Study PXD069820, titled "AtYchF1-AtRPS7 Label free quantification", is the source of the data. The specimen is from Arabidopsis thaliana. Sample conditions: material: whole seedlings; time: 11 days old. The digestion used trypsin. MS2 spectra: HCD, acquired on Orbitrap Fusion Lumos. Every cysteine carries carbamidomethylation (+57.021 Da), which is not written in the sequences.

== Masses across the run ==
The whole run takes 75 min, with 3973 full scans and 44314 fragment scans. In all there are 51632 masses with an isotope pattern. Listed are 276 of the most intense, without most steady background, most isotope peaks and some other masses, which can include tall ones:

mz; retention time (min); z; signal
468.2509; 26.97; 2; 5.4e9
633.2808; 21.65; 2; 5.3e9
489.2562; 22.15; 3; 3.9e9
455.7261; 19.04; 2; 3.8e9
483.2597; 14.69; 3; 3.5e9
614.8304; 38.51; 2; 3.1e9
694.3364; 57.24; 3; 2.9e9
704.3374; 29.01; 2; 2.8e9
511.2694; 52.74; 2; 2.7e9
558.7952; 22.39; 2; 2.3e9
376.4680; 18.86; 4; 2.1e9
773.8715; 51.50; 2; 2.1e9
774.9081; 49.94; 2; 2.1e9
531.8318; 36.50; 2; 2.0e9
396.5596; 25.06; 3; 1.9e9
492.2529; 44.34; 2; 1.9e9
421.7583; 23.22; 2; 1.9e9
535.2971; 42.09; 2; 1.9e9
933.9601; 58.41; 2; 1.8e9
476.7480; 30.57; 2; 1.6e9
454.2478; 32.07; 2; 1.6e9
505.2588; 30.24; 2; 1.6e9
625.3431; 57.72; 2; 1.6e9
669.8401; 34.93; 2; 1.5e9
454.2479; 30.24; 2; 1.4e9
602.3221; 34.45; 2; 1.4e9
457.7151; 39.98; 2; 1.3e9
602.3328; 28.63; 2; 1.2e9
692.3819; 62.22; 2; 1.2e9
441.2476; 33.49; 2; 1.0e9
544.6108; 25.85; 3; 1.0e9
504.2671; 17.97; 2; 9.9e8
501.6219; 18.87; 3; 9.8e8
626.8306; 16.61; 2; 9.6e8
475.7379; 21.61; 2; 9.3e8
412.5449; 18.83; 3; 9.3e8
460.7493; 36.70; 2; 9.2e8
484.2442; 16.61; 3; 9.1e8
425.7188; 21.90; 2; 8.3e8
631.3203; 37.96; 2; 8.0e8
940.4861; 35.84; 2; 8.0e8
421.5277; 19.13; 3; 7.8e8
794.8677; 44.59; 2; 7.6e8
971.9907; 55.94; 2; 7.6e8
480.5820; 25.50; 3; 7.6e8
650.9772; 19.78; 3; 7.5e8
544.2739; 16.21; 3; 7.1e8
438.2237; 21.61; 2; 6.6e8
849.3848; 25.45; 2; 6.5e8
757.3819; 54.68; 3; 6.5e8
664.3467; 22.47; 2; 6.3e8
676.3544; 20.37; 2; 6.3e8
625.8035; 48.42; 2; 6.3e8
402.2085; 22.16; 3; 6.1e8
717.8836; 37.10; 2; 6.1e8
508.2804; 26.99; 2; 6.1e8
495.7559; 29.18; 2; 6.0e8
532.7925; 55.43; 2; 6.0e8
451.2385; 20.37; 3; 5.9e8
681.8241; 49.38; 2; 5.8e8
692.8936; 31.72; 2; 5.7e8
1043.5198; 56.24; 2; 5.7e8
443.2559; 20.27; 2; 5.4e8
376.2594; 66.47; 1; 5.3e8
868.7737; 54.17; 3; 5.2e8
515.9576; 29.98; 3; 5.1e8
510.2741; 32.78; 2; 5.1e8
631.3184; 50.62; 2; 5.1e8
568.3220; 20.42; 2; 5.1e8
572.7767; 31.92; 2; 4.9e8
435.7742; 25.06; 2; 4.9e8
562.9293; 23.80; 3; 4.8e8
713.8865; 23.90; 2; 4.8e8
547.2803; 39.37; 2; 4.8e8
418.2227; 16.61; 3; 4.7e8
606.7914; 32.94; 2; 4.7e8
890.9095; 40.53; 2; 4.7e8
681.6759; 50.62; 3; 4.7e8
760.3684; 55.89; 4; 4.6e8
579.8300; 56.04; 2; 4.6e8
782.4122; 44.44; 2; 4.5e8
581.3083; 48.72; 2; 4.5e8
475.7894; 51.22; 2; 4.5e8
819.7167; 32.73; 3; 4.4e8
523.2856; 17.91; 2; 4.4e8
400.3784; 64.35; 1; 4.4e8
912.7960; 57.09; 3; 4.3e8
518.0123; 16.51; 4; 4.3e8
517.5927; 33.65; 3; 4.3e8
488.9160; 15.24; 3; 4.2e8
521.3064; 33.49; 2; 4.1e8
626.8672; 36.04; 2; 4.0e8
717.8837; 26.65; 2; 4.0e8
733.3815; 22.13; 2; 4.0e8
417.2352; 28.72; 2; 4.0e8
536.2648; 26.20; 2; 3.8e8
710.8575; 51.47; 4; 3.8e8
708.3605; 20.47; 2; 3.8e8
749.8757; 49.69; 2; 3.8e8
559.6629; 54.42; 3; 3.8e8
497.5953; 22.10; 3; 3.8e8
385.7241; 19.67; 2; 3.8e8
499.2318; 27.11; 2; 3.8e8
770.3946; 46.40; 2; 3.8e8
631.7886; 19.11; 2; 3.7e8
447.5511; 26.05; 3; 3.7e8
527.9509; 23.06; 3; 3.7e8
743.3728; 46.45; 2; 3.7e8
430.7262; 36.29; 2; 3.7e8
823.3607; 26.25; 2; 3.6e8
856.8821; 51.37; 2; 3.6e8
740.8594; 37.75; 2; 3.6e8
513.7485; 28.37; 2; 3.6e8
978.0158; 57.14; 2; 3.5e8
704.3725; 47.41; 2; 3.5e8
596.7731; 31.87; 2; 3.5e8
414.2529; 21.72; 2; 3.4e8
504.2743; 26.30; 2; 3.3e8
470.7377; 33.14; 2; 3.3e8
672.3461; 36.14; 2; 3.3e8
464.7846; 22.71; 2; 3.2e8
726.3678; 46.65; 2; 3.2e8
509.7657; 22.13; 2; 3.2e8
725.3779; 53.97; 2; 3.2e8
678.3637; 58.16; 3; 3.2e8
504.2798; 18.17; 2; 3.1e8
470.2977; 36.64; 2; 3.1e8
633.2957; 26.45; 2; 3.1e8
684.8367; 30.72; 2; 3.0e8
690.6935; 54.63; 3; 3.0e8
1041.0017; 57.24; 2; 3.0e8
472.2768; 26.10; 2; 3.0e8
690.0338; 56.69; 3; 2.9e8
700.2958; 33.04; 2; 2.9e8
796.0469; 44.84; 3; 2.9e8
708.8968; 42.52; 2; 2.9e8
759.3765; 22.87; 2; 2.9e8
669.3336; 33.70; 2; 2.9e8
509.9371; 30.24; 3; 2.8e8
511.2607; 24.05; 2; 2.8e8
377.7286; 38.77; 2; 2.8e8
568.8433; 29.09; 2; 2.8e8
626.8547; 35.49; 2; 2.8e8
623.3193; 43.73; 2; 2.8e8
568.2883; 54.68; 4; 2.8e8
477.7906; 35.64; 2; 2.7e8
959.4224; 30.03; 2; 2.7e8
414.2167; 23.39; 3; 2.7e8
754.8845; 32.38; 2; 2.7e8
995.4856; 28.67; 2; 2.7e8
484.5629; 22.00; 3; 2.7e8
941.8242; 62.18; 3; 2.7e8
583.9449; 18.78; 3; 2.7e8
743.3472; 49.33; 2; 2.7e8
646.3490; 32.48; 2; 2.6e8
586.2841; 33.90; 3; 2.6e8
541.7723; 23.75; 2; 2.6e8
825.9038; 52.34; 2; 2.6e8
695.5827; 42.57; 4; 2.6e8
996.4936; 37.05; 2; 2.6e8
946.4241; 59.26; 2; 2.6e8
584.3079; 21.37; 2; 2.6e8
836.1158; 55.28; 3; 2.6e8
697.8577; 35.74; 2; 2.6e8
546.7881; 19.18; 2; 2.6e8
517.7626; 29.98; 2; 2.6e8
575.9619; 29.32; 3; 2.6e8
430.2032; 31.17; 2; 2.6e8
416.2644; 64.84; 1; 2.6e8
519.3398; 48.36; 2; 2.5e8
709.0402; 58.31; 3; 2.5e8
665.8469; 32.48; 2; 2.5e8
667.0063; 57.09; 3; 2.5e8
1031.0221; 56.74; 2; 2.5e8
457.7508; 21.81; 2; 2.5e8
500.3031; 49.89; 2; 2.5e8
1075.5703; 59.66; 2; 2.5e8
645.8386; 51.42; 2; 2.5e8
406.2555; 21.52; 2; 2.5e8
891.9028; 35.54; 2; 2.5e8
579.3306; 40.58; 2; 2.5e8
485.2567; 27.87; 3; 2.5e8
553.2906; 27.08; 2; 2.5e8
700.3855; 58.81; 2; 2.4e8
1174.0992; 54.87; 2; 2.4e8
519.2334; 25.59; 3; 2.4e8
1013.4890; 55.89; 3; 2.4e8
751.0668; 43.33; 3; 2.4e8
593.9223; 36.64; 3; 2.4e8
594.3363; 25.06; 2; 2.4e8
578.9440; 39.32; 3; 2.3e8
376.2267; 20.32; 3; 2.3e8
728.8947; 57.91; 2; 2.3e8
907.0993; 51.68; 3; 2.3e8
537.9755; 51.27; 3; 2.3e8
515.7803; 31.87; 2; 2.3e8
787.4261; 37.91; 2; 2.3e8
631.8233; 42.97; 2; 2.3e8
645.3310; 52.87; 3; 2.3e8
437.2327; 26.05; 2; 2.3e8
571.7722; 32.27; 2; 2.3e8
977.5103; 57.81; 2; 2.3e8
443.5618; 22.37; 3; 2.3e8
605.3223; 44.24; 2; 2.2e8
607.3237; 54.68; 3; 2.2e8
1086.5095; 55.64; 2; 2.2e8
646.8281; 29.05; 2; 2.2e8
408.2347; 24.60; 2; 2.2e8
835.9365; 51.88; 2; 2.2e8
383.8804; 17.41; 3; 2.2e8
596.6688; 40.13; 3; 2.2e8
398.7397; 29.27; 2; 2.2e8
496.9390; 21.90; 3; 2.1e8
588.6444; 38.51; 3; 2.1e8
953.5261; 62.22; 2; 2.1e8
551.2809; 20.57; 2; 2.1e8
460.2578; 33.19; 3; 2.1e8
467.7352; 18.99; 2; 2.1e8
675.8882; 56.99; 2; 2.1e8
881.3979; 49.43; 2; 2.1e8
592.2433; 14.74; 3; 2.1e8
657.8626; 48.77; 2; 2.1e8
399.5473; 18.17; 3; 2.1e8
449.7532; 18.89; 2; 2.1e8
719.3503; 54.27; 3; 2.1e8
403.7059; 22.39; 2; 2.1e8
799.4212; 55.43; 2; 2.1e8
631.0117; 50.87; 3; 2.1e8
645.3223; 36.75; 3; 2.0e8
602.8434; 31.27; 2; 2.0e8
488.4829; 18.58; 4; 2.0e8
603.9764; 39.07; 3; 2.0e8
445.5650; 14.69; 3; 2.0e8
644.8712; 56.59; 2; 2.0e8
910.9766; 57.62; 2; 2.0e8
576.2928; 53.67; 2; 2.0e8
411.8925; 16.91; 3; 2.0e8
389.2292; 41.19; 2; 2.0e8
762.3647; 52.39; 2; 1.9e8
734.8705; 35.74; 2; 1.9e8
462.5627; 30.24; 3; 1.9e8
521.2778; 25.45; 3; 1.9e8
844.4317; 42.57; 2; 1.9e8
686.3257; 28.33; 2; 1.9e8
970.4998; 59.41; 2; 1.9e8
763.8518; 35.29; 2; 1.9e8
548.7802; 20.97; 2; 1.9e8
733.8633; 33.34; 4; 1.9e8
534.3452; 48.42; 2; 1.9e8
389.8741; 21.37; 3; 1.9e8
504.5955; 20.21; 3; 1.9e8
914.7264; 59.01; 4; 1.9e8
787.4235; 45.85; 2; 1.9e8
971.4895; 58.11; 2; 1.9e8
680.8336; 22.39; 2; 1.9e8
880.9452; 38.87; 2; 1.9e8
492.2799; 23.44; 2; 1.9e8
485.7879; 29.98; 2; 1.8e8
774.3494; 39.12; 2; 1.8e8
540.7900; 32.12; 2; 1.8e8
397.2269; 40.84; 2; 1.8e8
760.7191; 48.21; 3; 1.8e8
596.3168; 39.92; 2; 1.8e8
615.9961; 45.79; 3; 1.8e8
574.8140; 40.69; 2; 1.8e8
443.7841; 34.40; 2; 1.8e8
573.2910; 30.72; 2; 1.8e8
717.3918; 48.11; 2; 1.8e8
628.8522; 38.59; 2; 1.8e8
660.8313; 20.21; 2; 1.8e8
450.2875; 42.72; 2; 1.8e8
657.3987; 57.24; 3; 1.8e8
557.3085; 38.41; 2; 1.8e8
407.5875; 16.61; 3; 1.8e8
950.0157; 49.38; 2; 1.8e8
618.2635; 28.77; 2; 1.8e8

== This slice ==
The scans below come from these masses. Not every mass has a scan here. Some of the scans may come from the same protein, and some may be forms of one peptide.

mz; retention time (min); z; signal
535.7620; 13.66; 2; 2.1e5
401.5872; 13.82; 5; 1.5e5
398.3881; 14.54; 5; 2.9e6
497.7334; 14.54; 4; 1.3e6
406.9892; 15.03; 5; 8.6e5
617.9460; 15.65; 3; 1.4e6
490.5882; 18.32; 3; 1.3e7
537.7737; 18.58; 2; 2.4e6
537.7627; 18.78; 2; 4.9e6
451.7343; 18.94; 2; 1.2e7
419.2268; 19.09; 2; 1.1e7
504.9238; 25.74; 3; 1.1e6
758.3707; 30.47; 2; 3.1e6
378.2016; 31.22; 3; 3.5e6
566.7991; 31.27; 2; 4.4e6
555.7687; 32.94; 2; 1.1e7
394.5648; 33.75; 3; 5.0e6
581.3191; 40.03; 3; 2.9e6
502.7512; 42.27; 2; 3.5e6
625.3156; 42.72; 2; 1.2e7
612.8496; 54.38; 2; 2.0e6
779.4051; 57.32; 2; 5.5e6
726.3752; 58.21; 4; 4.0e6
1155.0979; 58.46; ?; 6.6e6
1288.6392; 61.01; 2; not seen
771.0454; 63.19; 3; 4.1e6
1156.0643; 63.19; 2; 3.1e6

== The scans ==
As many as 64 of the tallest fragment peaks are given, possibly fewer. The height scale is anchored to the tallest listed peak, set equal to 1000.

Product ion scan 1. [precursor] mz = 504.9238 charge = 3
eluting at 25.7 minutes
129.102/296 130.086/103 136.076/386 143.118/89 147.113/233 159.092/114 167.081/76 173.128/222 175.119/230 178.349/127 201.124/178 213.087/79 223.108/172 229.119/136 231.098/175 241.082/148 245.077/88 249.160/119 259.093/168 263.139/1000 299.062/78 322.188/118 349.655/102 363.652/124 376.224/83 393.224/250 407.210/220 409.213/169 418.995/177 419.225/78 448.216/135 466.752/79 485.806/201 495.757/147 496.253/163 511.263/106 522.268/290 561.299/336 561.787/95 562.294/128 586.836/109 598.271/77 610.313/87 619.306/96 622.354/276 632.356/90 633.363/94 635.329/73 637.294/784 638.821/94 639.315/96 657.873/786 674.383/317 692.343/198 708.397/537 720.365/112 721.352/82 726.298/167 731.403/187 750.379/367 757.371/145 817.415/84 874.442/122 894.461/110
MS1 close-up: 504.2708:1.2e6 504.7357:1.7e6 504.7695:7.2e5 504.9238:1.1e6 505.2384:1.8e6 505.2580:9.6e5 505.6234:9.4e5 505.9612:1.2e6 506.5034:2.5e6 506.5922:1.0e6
Peak annotations: -
Proposed sequence: not identified

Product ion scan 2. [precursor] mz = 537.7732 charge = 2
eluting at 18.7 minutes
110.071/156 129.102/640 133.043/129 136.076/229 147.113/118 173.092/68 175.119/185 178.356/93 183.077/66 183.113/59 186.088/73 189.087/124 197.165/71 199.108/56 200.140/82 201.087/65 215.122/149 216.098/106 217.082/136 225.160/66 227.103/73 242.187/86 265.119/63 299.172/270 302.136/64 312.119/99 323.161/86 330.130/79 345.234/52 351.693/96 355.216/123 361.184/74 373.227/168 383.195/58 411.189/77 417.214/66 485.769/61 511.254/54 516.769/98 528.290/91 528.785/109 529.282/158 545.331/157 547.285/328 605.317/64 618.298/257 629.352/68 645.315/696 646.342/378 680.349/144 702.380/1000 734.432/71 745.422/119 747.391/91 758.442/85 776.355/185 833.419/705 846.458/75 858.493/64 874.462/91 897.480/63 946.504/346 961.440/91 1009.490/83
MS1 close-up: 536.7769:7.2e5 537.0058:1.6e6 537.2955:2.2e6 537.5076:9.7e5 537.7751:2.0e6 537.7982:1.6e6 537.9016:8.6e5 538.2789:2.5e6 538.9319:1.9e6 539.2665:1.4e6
Peak annotations: 175.119 = y1; 361.184 = y3; 547.285 = y5; 745.422 = y7; 874.462 = y8; 201.087 = b2; 330.130 = b3; 183.077 = b2-H2O; 312.119 = b3-H2O; 411.189 = b4-H2O; 173.092 = a2; 302.136 = a3
Proposed sequence: EAEVVSVGER - confident, 99%
From: PsbP domain-containing protein 2, chloroplastic (PPD2, Q8VY52)
Probable co-eluting peptide: KLMPTSLER, 2+, precursor 537.80. Ions: 242.187 = b2; 373.227 = b3; 702.380 = y6; 833.419 = y7; 946.504 = y8

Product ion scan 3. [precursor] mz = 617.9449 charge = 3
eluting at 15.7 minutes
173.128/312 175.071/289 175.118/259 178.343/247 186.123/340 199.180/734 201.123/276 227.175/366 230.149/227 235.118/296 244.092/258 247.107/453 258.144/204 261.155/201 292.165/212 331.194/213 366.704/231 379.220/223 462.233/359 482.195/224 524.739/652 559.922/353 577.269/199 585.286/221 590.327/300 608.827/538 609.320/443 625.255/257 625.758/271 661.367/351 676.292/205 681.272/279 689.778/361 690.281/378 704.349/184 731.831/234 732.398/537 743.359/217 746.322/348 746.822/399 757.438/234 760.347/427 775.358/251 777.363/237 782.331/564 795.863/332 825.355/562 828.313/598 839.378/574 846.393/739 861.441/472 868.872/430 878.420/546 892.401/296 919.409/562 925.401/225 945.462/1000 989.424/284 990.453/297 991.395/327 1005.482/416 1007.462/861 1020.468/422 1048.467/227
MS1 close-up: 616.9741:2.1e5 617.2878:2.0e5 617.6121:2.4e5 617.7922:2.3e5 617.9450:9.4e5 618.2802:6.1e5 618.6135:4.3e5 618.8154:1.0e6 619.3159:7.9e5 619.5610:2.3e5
Peak annotations: 462.233 = y3; 590.327 = y4; 661.367 = y5; 732.398 = y6; 366.704 = y6++; 861.441 = y7; 731.831 = y12++; 760.347 = y13++; 795.863 = y14++; 839.378 = y15++; 559.922 = y15+++; 175.071 = b2; 828.313 = b9; 258.144 = y2-H2O; 244.092 = b3-H2O
Proposed sequence: SSSAGHDDAYEAAKWEK - confident, 99%
From: Cytochrome c oxidase subunit 6a, mitochondrial (COX6A, Q9T070)

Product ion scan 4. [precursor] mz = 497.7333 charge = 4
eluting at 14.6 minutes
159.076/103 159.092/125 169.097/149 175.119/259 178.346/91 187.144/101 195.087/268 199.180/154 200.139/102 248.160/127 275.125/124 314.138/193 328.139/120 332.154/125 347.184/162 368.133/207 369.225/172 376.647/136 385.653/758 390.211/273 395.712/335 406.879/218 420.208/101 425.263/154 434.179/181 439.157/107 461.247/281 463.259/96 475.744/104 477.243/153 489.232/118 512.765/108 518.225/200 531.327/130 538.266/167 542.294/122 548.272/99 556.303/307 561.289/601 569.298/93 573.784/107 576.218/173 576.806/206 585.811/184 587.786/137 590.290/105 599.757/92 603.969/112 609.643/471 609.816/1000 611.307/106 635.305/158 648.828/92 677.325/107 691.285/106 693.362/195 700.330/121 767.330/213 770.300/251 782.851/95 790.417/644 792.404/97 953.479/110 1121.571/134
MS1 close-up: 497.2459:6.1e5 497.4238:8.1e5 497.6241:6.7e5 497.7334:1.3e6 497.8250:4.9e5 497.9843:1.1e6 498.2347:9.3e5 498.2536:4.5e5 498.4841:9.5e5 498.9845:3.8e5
Peak annotations: 175.119 = y1; 425.263 = y3; 556.303 = y4; 693.362 = y5; 347.184 = y5++; 790.417 = y6; 395.712 = y6++; 953.479 = y7; 477.243 = y7++; 512.765 = y8++; 1121.571 = y9; 561.289 = y9++; 609.816 = y10++; 406.879 = y10+++; 195.087 = b2; 328.139 = b6++; 770.300 = b7; 385.653 = b7++; 434.179 = b8++; 518.225 = b10++; 599.757 = b11++; 314.138 = b3-H2O; 376.647 = b7-H2O++; 169.097 = internal PA; 275.125 = internal HH; 439.157 = internal HGED
Proposed sequence: GHHHGEDPPAYPHMHIR - confident, 99%
From: Cytochrome c oxidase subunit 6a, mitochondrial (COX6A, Q9T070)

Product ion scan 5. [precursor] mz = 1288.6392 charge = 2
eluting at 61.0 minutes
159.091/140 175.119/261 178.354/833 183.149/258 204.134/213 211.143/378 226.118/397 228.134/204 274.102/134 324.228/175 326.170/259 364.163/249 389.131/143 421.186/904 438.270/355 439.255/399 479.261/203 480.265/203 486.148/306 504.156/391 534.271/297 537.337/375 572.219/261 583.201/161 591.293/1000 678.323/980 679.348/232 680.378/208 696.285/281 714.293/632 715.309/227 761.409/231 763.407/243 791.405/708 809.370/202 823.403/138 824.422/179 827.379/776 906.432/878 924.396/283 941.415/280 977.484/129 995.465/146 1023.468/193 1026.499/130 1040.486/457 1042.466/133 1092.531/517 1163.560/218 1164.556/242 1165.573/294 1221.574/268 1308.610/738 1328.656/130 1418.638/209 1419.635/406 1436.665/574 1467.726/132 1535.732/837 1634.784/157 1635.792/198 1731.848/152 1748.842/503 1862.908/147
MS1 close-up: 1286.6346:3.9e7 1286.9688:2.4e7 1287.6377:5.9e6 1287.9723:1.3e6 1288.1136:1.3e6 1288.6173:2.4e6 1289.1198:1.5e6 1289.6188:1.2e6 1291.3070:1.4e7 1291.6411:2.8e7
Peak annotations: -
Proposed sequence: unassigned
Several fragments fit a peptide of similar m/z: DGTDDPLLNVVQSESVDLSGLGCGK, 2+, precursor 1288.12. Ions: 204.134 = y2; 274.102 = b3; 364.163 = y3; 389.131 = b4; 421.186 = y4; 504.156 = b5; 534.271 = y5; 591.293 = y6; 678.323 = y7; 714.293 = b7; 791.405 = y8; 827.379 = b8; 906.432 = y9; 941.415 = b9; 1040.486 = b10; 1092.531 = y11; 1221.574 = y12; 1308.610 = y13; 1436.665 = y14; 1535.732 = y15; 1748.842 = y17

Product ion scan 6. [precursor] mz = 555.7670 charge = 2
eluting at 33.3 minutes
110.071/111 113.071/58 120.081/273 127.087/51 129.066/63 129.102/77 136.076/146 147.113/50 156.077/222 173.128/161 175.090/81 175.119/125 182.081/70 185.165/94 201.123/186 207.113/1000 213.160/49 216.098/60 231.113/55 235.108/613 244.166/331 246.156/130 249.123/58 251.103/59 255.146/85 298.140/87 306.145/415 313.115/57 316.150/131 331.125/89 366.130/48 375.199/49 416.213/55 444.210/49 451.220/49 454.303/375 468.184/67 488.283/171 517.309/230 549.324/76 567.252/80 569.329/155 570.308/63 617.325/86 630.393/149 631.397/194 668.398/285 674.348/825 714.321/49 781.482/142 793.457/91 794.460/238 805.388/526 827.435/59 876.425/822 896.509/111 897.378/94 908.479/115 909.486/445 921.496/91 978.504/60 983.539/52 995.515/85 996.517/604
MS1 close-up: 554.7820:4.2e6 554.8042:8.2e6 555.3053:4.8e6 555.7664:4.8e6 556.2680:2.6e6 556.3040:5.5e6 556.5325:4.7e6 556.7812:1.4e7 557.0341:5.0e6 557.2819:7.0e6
Peak annotations: 175.119 = y1; 246.156 = y2; 375.199 = y3; 488.283 = y4; 617.325 = y5; 674.348 = y6; 805.388 = y7; 876.425 = y8; 235.108 = b2; 306.145 = b3; 207.113 = a2; 120.081 = imm(F)
Proposed sequence: SFAMGELEAR - confident, 99%
From: ATP-dependent Clp protease ATP-binding subunit CLPT2, chloroplastic (CLPT2, Q8GW78)
Probable co-eluting peptide: AGSDLVDPLPK, 2+, precursor 556.30. Ions: 129.066 = b2; 147.113 = y1; 216.098 = b3; 244.166 = y2; 331.125 = b4; 444.210 = b5; 454.303 = y4; 569.329 = y5; 668.398 = y6; 781.482 = y7; 896.509 = y8; 983.539 = y9

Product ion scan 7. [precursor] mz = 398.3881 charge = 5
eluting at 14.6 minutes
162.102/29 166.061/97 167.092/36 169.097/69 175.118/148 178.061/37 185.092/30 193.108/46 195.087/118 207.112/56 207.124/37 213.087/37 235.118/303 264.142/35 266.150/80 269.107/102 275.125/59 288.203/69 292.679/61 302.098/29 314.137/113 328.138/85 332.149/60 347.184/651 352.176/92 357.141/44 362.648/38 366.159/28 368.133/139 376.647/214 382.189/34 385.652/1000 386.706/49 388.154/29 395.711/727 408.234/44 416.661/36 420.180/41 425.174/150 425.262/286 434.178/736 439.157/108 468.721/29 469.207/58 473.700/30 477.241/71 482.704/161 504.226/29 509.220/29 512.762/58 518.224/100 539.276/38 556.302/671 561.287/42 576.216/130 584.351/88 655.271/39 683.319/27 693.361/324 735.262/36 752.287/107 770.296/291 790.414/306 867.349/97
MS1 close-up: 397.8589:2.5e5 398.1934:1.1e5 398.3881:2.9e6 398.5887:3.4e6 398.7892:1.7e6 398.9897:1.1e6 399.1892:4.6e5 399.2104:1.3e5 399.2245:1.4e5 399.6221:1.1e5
The same neutral mass as scan 4, in a different charge state and at about the same time. Shared peaks include scan 4's y4, y5, y5++, y6, y6++, y7++, y8++ and y9++.
Peak annotations: 175.118 = y1; 288.203 = y2; 425.262 = y3; 556.302 = y4; 693.361 = y5; 347.184 = y5++; 790.414 = y6; 395.711 = y6++; 264.142 = y6+++; 477.241 = y7++; 512.762 = y8++; 561.287 = y9++; 195.087 = b2; 332.149 = b3; 469.207 = b4; 655.271 = b6; 328.138 = b6++; 770.296 = b7; 385.652 = b7++; 867.349 = b8; 434.178 = b8++; 482.704 = b9++; 518.224 = b10++; 408.234 = y3-NH3; 539.276 = y4-NH3; 314.137 = b3-H2O; 752.287 = b7-H2O; 376.647 = b7-H2O++; 425.174 = b8-H2O++; 473.700 = b9-H2O++; 509.220 = b10-H2O++; 167.092 = a2; 169.097 = internal PA; 185.092 = internal DP-CO; 207.124 = internal PH-CO; 213.087 = internal DP; 235.118 = internal PH; 266.150 = internal PPA; 269.107 = internal HM; 275.125 = internal HH; 302.098 = internal GED; 366.159 = internal PHM; 382.189 = internal MHI; 439.157 = internal HGED
Proposed sequence: GHHHGEDPPAYPHMHIR - confident, 99%
From: Cytochrome c oxidase subunit 6a, mitochondrial (COX6A, Q9T070)

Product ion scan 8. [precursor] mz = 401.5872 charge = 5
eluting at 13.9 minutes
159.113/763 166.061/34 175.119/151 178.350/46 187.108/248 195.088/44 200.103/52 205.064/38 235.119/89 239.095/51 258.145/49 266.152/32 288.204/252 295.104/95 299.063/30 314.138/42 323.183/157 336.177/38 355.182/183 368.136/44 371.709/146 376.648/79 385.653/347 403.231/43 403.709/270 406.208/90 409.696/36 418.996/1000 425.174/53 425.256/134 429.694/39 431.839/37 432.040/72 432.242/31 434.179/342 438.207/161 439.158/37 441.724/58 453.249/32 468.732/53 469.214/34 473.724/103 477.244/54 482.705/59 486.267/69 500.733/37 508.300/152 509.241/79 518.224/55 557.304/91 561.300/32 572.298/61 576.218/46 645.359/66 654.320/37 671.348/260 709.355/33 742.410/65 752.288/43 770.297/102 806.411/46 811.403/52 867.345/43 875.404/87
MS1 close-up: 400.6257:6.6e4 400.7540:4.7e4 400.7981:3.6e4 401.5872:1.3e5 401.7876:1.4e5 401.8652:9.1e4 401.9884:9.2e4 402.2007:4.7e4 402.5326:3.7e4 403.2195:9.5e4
Relative to scan 7, the neutral mass is about 16.00 Da heavier. The peaks in common include that scan's b7, b7++, b8, b8++, b9++, b10++, y1 and y2. Shifted by that mass, divided by the ion's charge: scan 7's y4 to 572.298, y5 to 709.355, y5++ to 355.182, y6 to 806.411, y6++ to 403.709.
Peak annotations: 175.119 = y1; 288.204 = y2; 572.298 = y4; 709.355 = y5; 355.182 = y5++; 806.411 = y6; 403.709 = y6++; 195.088 = b2; 770.297 = b7; 385.653 = b7++; 867.345 = b8; 434.179 = b8++; 482.705 = b9++; 518.224 = b10++; 508.300 = y4-CH4SO; 645.359 = y5-CH4SO; 323.183 = y5-CH4SO++; 742.410 = y6-CH4SO; 371.709 = y6-CH4SO++; 314.138 = b3-H2O; 752.288 = b7-H2O; 376.648 = b7-H2O++; 425.174 = b8-H2O++; 266.152 = internal PPA; 439.158 = internal HGED
Proposed sequence: GHHHGEDPPAYPHM(+15.99)HIR - confident, 99%
From: Cytochrome c oxidase subunit 6a, mitochondrial (COX6A, Q9T070)

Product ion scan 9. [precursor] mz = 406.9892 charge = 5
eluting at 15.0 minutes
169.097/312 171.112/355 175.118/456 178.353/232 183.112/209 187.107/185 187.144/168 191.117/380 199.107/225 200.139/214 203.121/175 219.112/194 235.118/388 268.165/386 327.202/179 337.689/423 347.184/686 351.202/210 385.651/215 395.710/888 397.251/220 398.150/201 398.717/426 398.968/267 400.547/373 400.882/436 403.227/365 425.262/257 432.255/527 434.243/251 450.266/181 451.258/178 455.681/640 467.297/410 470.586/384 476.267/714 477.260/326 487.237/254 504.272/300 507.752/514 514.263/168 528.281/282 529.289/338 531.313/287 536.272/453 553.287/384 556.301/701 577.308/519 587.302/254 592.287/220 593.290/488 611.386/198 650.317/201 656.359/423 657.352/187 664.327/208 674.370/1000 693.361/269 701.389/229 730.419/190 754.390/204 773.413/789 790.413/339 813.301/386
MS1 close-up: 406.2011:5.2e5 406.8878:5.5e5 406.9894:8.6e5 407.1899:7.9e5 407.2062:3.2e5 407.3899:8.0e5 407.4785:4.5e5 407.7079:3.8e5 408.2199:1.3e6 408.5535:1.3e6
Peak annotations: -
Proposed sequence: unassigned

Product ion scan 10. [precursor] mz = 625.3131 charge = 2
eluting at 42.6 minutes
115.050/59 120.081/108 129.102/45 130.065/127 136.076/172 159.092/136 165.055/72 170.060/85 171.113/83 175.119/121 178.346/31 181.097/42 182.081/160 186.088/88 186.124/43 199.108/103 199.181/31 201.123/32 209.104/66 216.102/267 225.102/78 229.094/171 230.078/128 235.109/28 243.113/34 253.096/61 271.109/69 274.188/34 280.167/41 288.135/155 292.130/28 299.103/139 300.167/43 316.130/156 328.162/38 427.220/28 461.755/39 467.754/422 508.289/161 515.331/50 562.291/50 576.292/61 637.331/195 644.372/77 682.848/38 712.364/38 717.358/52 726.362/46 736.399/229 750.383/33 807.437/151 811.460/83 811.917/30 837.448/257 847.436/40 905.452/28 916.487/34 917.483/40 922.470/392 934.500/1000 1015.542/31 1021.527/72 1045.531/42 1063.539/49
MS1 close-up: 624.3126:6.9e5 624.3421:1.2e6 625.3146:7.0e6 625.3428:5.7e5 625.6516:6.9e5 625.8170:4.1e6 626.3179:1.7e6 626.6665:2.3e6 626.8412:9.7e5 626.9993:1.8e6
Peak annotations: 175.119 = y1; 508.289 = y4; 637.331 = y5; 736.399 = y6; 837.448 = y7; 934.500 = y8; 467.754 = y8++; 1063.539 = y9; 316.130 = b2; 916.487 = y8-H2O; 917.483 = y8-NH3; 1045.531 = y9-H2O; 288.135 = a2; 171.113 = internal PT-CO; 181.097 = internal PT-H2O; 199.108 = internal PT; 201.123 = internal TV; 427.220 = internal EPTV; 136.076 = imm(Y); 159.092 = imm(W)
Proposed sequence: WEPTVEGYLR - confident, 99%
From: Heme oxygenase 1, chloroplastic (HO1, O48782)

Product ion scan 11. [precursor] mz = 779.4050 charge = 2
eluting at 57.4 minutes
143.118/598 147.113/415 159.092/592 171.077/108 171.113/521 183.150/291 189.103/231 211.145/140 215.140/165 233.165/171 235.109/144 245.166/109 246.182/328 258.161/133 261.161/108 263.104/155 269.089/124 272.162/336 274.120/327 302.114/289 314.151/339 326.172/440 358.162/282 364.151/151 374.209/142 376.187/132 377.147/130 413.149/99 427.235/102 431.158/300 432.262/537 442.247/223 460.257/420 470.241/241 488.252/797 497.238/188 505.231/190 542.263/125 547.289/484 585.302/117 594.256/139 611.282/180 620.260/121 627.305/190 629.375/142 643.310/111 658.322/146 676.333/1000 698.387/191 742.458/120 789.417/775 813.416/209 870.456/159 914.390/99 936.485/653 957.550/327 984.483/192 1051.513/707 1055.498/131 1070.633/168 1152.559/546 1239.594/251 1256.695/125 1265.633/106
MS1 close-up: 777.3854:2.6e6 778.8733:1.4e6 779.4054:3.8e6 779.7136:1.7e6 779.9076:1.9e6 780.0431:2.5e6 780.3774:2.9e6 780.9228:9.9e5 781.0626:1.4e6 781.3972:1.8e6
Peak annotations: 629.375 = y5; 742.458 = y6; 957.550 = y8; 1070.633 = y9; 1256.695 = y11; 302.114 = b2; 274.120 = a2; 159.092 = imm(W)
Proposed sequence: WDGELSQLLQNVR - fairly confident, 90%
From: Heme oxygenase 1, chloroplastic (HO1, O48782)

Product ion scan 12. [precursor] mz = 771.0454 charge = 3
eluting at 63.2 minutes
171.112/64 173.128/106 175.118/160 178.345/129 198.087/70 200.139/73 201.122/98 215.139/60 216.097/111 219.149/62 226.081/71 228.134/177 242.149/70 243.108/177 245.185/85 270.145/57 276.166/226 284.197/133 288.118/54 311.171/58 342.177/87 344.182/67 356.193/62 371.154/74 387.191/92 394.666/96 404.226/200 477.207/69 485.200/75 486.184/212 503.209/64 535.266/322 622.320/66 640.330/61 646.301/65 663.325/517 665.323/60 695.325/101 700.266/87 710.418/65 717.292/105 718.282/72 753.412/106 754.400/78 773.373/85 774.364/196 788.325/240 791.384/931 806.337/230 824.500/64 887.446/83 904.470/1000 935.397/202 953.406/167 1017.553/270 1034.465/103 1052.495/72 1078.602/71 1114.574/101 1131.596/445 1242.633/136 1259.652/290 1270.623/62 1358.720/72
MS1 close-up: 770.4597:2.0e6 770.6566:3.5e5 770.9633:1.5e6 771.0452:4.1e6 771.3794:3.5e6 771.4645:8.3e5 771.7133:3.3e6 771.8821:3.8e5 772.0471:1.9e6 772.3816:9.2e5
Peak annotations: 175.118 = y1; 276.166 = y2; 404.226 = y3; 535.266 = y4; 663.325 = y5; 791.384 = y6; 904.470 = y7; 1017.553 = y8; 1131.596 = y9; 1259.652 = y10; 1358.720 = y11; 216.097 = b2; 503.209 = b5; 806.337 = b8; 953.406 = b9; 646.301 = y5-NH3; 773.373 = y6-H2O; 774.364 = y6-NH3; 887.446 = y7-NH3; 1114.574 = y9-NH3; 1242.633 = y10-NH3; 198.087 = b2-H2O; 371.154 = b4-NH3; 485.200 = b5-H2O; 486.184 = b5-NH3; 717.292 = b7-H2O; 788.325 = b8-H2O; 935.397 = b9-H2O; 1034.465 = b10-H2O; 200.139 = internal VQ-CO; 228.134 = internal VQ; 242.149 = internal LQ; 243.108 = internal QN; 288.118 = internal TAD; 342.177 = internal VQN; 356.193 = internal QNL
Proposed sequence: QSTADMTAFVQNLLQQMQTR - confident, 99%
From: Heat shock factor-binding protein (HSBP, Q8GW48)

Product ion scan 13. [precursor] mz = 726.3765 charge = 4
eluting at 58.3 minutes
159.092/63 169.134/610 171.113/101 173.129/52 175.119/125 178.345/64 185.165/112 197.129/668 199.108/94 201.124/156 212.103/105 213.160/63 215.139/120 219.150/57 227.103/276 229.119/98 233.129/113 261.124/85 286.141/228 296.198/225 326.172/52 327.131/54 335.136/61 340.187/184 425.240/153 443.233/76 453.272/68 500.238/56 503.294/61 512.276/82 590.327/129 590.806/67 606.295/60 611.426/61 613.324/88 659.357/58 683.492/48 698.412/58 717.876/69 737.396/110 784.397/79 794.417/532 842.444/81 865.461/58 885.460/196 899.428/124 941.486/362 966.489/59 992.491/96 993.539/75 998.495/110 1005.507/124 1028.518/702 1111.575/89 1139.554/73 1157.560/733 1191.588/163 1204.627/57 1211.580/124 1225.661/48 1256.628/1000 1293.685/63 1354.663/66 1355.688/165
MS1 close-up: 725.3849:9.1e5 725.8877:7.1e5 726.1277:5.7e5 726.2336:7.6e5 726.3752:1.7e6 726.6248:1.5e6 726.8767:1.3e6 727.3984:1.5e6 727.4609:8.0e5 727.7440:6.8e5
Peak annotations: 175.119 = y1; 659.357 = y5; 885.460 = y7; 443.233 = y7++; 1211.580 = y10; 606.295 = y10++; 171.113 = b2; 286.141 = b3; 1355.688 = b24-H2O++
Proposed sequence: GLDIPNVDLVIHYELPNDPETFVHR - fairly confident, 90%
From: DEAD-box ATP-dependent RNA helicase 3, chloroplastic (RH3, Q8L7S8)

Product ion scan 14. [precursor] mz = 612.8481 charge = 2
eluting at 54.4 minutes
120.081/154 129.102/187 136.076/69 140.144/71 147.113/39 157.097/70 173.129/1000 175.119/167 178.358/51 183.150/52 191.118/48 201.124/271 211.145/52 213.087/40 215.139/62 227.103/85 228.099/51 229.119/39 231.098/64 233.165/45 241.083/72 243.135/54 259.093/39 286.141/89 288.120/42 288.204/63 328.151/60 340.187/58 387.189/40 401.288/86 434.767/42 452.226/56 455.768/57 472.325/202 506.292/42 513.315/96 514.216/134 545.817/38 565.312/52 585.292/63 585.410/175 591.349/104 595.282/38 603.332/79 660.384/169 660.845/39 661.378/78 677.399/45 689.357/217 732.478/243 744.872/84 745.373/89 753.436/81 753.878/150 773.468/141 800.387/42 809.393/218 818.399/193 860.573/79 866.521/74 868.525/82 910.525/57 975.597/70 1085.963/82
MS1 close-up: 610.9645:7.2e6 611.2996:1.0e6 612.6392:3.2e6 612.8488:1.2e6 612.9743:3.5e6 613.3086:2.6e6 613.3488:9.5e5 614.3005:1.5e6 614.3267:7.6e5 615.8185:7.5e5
Peak annotations: 175.119 = y1; 513.315 = y4; 660.384 = y5; 773.468 = y6; 910.525 = y7; 455.768 = y7++; 506.292 = y8++; 452.226 = b4; 565.312 = b5; 120.081 = imm(F)
Proposed sequence: (+43.01)-GITHLFPIQR - doubtful, 30%; something unlisted - leaning, 70%
From: DEAD-box ATP-dependent RNA helicase 3, chloroplastic (RH3, Q8L7S8), if the peptide is right

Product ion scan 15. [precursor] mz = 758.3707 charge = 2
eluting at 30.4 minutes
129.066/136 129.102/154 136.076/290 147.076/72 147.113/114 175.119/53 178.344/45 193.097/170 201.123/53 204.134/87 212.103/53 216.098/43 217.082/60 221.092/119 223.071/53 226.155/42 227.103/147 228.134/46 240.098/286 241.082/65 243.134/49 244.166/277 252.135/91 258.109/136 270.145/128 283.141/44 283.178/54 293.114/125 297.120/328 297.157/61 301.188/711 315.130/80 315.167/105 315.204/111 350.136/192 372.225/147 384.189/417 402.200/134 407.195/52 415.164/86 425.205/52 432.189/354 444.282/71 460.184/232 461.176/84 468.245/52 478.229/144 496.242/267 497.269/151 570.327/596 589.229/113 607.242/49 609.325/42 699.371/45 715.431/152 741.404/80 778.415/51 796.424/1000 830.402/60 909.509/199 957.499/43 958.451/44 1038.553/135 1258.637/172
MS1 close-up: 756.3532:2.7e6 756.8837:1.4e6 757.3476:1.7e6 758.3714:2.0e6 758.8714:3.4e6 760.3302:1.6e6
Peak annotations: 147.113 = y1; 204.134 = y2; 301.188 = y3; 372.225 = y4; 570.327 = y6; 699.371 = y7; 796.424 = y8; 909.509 = y9; 1038.553 = y10; 1258.637 = y12; 258.109 = b2; 315.130 = b3; 607.242 = b5; 129.102 = y1-H2O; 283.178 = y3-H2O; 778.415 = y8-H2O; 240.098 = b2-H2O; 241.082 = b2-NH3; 297.120 = b3-H2O; 460.184 = b4-H2O; 589.229 = b5-H2O; 193.097 = internal GY-CO; 221.092 = internal GY; 227.103 = internal PE; 243.134 = internal EI; 252.135 = internal PTA-H2O; 270.145 = internal PTA; 293.114 = internal YE; 350.136 = internal GYE; 425.205 = internal PEPT; 496.242 = internal PEPTA; 136.076 = imm(Y)
Proposed sequence: EQGYEIPEPTAPGK - confident, 99%
From: Heme oxygenase 1, chloroplastic (HO1, O48782)

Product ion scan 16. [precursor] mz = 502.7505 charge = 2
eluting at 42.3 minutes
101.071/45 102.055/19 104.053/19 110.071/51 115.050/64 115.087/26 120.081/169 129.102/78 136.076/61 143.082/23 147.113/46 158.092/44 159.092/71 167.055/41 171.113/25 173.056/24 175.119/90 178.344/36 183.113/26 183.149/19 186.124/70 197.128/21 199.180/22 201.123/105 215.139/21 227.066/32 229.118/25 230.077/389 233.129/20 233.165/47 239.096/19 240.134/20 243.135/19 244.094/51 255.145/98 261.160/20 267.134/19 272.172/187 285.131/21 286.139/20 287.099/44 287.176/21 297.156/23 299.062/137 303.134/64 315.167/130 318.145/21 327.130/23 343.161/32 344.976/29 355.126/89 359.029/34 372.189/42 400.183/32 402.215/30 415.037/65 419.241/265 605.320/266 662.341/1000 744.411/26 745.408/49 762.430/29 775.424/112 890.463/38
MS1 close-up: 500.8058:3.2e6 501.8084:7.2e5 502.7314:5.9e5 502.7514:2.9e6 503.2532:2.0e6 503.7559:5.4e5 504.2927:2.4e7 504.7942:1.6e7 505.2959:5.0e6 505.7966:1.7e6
Peak annotations: 175.119 = y1; 272.172 = y2; 419.241 = y3; 605.320 = y4; 662.341 = y5; 775.424 = y6; 115.050 = b2; 230.077 = b3; 343.161 = b4; 400.183 = b5; 158.092 = y1-NH3; 255.145 = y2-NH3; 402.215 = y3-NH3; 315.167 = a4; 372.189 = a5; 171.113 = internal LG; 173.056 = internal GD; 201.123 = internal DL-CO; 229.118 = internal DL; 286.139 = internal GDL; 120.081 = imm(F); 159.092 = imm(W)
Proposed sequence: GGDLGWFPR - confident, 99%
From: Peptidyl-prolyl cis-trans isomerase (At1g26550, A0A178WE75)

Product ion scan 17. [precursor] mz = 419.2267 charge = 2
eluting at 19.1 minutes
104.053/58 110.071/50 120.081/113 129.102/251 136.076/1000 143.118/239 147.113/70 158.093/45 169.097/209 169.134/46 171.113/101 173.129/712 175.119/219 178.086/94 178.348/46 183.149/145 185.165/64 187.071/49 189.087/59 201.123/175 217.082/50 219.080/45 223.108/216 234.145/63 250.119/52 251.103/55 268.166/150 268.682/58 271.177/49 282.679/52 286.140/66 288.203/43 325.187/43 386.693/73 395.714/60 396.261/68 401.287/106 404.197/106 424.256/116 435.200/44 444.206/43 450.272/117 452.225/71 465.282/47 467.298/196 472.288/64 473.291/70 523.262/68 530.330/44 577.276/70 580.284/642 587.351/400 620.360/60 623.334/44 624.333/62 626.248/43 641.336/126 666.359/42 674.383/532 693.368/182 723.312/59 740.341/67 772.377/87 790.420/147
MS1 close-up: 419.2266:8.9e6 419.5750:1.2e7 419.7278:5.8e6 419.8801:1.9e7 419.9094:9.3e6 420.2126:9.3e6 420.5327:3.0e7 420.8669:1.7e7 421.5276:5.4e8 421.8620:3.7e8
Peak annotations: 175.119 = y1; 288.203 = y2; 401.287 = y3; 530.330 = y4; 587.351 = y5; 674.383 = y6; 251.103 = b2; 158.093 = y1-NH3; 271.177 = y2-NH3; 223.108 = a2; 136.076 = imm(Y)
Proposed sequence: YSGEILR - confident, 99%
From: Heme oxygenase 1, chloroplastic (HO1, O48782)
Probable co-eluting peptide: AKPAVPLGANYR, 3+, precursor 419.58. Ions: 452.225 = y3; 467.298 = b5; 523.262 = y4; 580.284 = y5; 693.368 = y6; 790.420 = y7

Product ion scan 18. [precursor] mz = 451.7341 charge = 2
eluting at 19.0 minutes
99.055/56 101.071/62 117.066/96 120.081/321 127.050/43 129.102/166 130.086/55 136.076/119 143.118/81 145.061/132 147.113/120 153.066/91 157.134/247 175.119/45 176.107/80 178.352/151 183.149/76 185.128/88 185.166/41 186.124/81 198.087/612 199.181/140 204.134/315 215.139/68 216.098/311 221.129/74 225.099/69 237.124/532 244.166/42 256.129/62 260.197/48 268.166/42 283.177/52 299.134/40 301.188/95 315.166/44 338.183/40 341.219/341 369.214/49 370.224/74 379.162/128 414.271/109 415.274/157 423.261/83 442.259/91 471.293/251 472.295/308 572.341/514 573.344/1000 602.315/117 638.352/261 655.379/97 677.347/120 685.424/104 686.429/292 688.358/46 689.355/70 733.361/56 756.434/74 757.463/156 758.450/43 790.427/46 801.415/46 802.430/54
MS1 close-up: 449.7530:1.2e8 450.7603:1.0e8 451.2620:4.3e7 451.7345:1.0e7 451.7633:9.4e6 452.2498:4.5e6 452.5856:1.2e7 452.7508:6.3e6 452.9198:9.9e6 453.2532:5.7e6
Peak annotations: 147.113 = y1; 260.197 = y2; 423.261 = y3; 638.352 = y5; 801.415 = y6; 129.102 = y1-H2O; 130.086 = y1-NH3; 237.124 = a2; 101.071 = imm(Q); 136.076 = imm(Y)
Proposed sequence: TYSQYLK - fairly confident, 90%
From: Heme oxygenase 1, chloroplastic (HO1, O48782)

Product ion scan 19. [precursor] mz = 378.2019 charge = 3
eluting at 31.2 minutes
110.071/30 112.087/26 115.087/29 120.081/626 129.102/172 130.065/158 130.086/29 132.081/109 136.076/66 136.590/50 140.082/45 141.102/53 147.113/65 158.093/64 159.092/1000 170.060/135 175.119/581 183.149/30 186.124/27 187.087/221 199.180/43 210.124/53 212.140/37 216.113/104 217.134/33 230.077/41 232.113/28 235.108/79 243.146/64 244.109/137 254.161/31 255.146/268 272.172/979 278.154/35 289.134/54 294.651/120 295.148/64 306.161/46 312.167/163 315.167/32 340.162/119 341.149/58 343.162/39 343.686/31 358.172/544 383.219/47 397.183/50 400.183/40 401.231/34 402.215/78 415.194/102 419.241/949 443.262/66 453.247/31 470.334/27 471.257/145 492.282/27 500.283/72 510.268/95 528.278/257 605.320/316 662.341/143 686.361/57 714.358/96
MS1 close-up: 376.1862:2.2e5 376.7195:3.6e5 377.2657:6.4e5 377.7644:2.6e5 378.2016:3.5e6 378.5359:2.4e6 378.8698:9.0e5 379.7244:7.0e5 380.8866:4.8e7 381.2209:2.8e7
Compared with scan 16, the neutral mass is about 128.10 Da heavier. Recurring here: that scan's y1, y2, y3, y4 and y5. Shifted by that mass: that scan's b2 to 243.146 (b3 here), b3 to 358.172 (b4 here), b4 to 471.257 (b5 here), b5 to 528.278 (b6 here).
Peak annotations: 175.119 = y1; 272.172 = y2; 136.590 = y2++; 419.241 = y3; 210.124 = y3++; 605.320 = y4; 662.341 = y5; 186.124 = b2; 243.146 = b3; 358.172 = b4; 471.257 = b5; 528.278 = b6; 714.358 = b7; 158.093 = y1-NH3; 254.161 = y2-H2O; 255.146 = y2-NH3; 401.231 = y3-H2O; 402.215 = y3-NH3; 294.651 = y4-NH3++; 340.162 = b4-H2O; 341.149 = b4-NH3; 453.247 = b5-H2O; 510.268 = b6-H2O; 443.262 = a5; 500.283 = a6; 686.361 = a7; 216.113 = internal GW-CO; 230.077 = internal GGD; 244.109 = internal GW; 343.162 = internal GGDL; 112.087 = imm(R-NH3); 120.081 = imm(F); 159.092 = imm(W)
Proposed sequence: KGGDLGWFPR - confident, 99%
From: Peptidyl-prolyl cis-trans isomerase (At1g26550, A0A178WE75)

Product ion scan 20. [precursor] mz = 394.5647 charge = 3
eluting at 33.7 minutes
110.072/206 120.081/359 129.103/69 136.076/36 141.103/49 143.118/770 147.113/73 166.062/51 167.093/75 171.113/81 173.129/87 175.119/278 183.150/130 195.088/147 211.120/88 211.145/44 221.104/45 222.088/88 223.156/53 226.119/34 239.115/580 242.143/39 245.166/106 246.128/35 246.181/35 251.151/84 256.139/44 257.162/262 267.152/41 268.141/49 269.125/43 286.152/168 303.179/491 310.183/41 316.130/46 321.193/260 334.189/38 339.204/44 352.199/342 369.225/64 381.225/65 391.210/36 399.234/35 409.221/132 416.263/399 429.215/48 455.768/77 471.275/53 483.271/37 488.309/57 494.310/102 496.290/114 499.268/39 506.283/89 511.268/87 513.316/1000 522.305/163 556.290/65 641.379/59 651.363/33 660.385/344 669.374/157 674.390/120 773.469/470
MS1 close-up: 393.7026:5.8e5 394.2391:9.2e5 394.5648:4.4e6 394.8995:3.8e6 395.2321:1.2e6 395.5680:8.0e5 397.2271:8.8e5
Peak annotations: 175.119 = y1; 303.179 = y2; 416.263 = y3; 513.316 = y4; 257.162 = y4++; 660.385 = y5; 773.469 = y6; 455.768 = y7++; 171.113 = b2; 409.221 = b4; 522.305 = b5; 669.374 = b6; 286.152 = y2-NH3; 399.234 = y3-NH3; 496.290 = y4-NH3; 391.210 = b4-H2O; 651.363 = b6-H2O; 143.118 = a2; 381.225 = a4; 494.310 = a5; 641.379 = a6; 183.150 = internal PI-CO; 211.120 = internal TH-CO; 211.145 = internal PI; 221.104 = internal TH-H2O; 223.156 = internal HL-CO; 239.115 = internal TH; 251.151 = internal HL; 334.189 = internal ITH-H2O; 339.204 = internal PIQ; 352.199 = internal ITH; 499.268 = internal THLF; 110.072 = imm(H); 120.081 = imm(F)
Proposed sequence: GITHLFPIQR - confident, 99%
From: DEAD-box ATP-dependent RNA helicase 3, chloroplastic (RH3, Q8L7S8)

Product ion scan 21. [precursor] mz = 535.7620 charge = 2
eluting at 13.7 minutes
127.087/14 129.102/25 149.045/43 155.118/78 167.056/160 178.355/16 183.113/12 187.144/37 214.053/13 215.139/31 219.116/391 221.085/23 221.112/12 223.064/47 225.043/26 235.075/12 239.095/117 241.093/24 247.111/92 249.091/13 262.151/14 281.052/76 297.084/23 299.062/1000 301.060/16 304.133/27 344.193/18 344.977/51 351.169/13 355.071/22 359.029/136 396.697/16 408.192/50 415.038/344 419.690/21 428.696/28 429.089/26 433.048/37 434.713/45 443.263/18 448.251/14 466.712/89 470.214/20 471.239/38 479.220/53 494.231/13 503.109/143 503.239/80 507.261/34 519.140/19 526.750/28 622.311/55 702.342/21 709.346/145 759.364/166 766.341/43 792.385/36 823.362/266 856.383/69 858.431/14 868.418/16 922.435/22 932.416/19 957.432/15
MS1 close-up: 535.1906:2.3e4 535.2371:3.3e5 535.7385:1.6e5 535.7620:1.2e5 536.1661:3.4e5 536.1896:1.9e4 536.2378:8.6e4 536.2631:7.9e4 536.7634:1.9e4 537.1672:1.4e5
Peak annotations: 262.151 = y2; 448.251 = y4; 622.311 = y6; 709.346 = y7; 856.383 = y8; 428.696 = y8++; 957.432 = y9; 479.220 = y9++; 215.139 = b2; 344.193 = y3-NH3; 792.385 = y8-CH4SO; 396.697 = y8-CH4SO++; 419.690 = y8-H2O++; 470.214 = y9-H2O++; 187.144 = a2; 526.750 = p-H2O++
Proposed sequence: LTM(+15.99)SSSSVSR - fairly confident, 90%
From: Probable transcription factor At3g04930 (At3g04930, Q9CAV7)
Probable co-eluting peptide: M(+15.99)VGGSDVGGM(+15.99)K, 2+, precursor 535.24. Ions: 247.111 = b2; 304.133 = b3; 351.169 = y3; 408.192 = y4; 507.261 = y5; 766.341 = y8; 823.362 = y9; 922.435 = y10

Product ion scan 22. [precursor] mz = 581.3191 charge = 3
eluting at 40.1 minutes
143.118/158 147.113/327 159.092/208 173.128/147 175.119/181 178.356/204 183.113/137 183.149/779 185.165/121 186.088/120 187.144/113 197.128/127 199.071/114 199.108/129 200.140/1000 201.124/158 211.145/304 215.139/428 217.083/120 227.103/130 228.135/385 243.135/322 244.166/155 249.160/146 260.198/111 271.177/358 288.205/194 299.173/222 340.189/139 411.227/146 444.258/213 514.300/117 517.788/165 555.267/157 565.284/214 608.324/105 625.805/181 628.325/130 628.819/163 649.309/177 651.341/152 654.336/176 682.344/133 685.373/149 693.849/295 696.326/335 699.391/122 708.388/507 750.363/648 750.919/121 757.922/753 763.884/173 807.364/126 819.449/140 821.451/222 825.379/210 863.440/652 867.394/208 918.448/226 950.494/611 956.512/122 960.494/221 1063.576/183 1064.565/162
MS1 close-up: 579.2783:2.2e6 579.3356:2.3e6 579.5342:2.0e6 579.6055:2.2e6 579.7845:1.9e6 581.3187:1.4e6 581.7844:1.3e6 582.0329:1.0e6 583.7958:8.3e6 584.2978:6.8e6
Peak annotations: 147.113 = y1; 260.198 = y2; 608.324 = y10++; 708.388 = y12++; 757.922 = y13++; 228.135 = b2; 340.189 = y6-NH3++; 200.140 = a2
Proposed sequence: NIVSLDKEFEHVALK - doubtful, 25%; something unlisted - leaning, 75%
From: UDP-glycosyltransferase 71B7 (UGT71B7, Q9LSY5), if the peptide is right

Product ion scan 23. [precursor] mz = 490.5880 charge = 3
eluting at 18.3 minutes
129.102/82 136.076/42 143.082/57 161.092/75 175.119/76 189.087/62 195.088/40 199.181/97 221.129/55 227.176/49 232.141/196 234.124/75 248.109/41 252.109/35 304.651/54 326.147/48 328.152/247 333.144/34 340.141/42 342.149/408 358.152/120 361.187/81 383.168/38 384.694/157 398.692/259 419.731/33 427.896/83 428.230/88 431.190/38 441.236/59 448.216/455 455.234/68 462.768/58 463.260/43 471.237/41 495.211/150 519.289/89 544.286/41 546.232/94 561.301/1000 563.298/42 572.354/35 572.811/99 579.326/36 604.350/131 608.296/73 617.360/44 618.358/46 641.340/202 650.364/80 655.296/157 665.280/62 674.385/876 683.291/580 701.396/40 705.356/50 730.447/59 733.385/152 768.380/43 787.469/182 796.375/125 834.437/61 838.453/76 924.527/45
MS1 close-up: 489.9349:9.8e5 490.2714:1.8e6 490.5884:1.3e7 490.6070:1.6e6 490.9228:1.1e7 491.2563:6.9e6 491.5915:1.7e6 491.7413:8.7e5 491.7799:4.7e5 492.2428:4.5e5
Peak annotations: 175.119 = y1; 232.141 = y2; 361.187 = y3; 448.216 = y4; 561.301 = y5; 674.385 = y6; 787.469 = y7; 924.527 = y8; 462.768 = y8++; 572.811 = y10++; 641.340 = y11++; 427.896 = y11+++; 189.087 = b2; 326.147 = b3; 383.168 = b4; 546.232 = b5; 683.291 = b6; 342.149 = b6++; 796.375 = b7; 398.692 = b7++; 455.234 = b8++; 431.190 = y4-NH3; 665.280 = b6-H2O; 333.144 = b6-H2O++; 161.092 = a2; 655.296 = a6; 768.380 = a7; 195.088 = internal HG; 199.181 = internal II-CO; 227.176 = internal II; 358.152 = internal HGY; 471.237 = internal GYHI; 495.211 = internal HGYH; 136.076 = imm(Y); 428.230 = y11+++ isotope
Proposed sequence: STHGYHIILSEGR - confident, 99%
From: Peptidyl-prolyl cis-trans isomerase (At1g26550, A0A178WE75)
Probable co-eluting peptide: FTDVSGTVR, 2+, precursor 491.25. Ions: 519.289 = y5; 618.358 = y6; 733.385 = y7; 834.437 = y8

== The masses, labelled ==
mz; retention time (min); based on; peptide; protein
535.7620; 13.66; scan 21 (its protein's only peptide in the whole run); LTM(+15.99)SSSSVSR; At3g04930 (rests on one peptide)
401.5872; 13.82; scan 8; GHHHGEDPPAYPHM(+15.99)HIR; COX6A
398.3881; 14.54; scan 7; GHHHGEDPPAYPHMHIR; COX6A
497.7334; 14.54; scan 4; GHHHGEDPPAYPHMHIR; COX6A
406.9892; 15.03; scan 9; unlabelled; -
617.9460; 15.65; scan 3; SSSAGHDDAYEAAKWEK; COX6A
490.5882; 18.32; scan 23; STHGYHIILSEGR; Peptidyl-prolyl cis-trans isomerase (A0A178WE75)
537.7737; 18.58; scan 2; EAEVVSVGER; PPD2
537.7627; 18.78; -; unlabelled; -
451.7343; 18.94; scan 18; TYSQYLK; HO1
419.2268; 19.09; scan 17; YSGEILR; HO1
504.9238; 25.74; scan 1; unlabelled; -
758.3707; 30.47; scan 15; EQGYEIPEPTAPGK; HO1
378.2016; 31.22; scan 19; KGGDLGWFPR; Peptidyl-prolyl cis-trans isomerase (A0A178WE75)
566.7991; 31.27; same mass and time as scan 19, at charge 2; KGGDLGWFPR; Peptidyl-prolyl cis-trans isomerase (A0A178WE75)
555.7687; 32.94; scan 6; SFAMGELEAR; CLPT2
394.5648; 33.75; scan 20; GITHLFPIQR; RH3
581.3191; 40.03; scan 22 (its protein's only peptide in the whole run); NIVSLDKEFEHVALK (only a guess); UGT71B7, if the peptide is right (rests on one peptide)
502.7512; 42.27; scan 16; GGDLGWFPR; Peptidyl-prolyl cis-trans isomerase (A0A178WE75)
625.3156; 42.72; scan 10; WEPTVEGYLR; HO1
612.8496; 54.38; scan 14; (+43.01)-GITHLFPIQR (only a guess); RH3, if the peptide is right
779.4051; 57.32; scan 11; WDGELSQLLQNVR; HO1
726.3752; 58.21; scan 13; GLDIPNVDLVIHYELPNDPETFVHR; RH3
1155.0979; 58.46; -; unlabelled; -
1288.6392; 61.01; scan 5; unlabelled; -
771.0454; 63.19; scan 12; QSTADMTAFVQNLLQQMQTR; HSBP
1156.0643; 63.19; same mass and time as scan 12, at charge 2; QSTADMTAFVQNLLQQMQTR; HSBP

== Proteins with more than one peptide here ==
- Scans 3, 4, 7 and 8: 2 peptides of Cytochrome c oxidase subunit 6a, mitochondrial (COX6A, Q9T070). These scans cover residues 30-46 and 66-82 of its 102 residues.
- Scans 10, 11, 15, 17 and 18: 5 peptides of Heme oxygenase 1, chloroplastic (HO1, O48782). These scans cover residues 109-118, 165-185, 232-244 and 272-278 of its 282 residues.
- Scans 13 and 20: 2 peptides of DEAD-box ATP-dependent RNA helicase 3, chloroplastic (RH3, Q8L7S8). These scans cover residues 121-130 and 413-437 of its 748 residues. Scan 14 may belong here too.
- Scans 16, 19 and 23: 3 peptides of Peptidyl-prolyl cis-trans isomerase (At1g26550, A0A178WE75). These scans cover residues 94-103 and 128-140 of its 142 residues.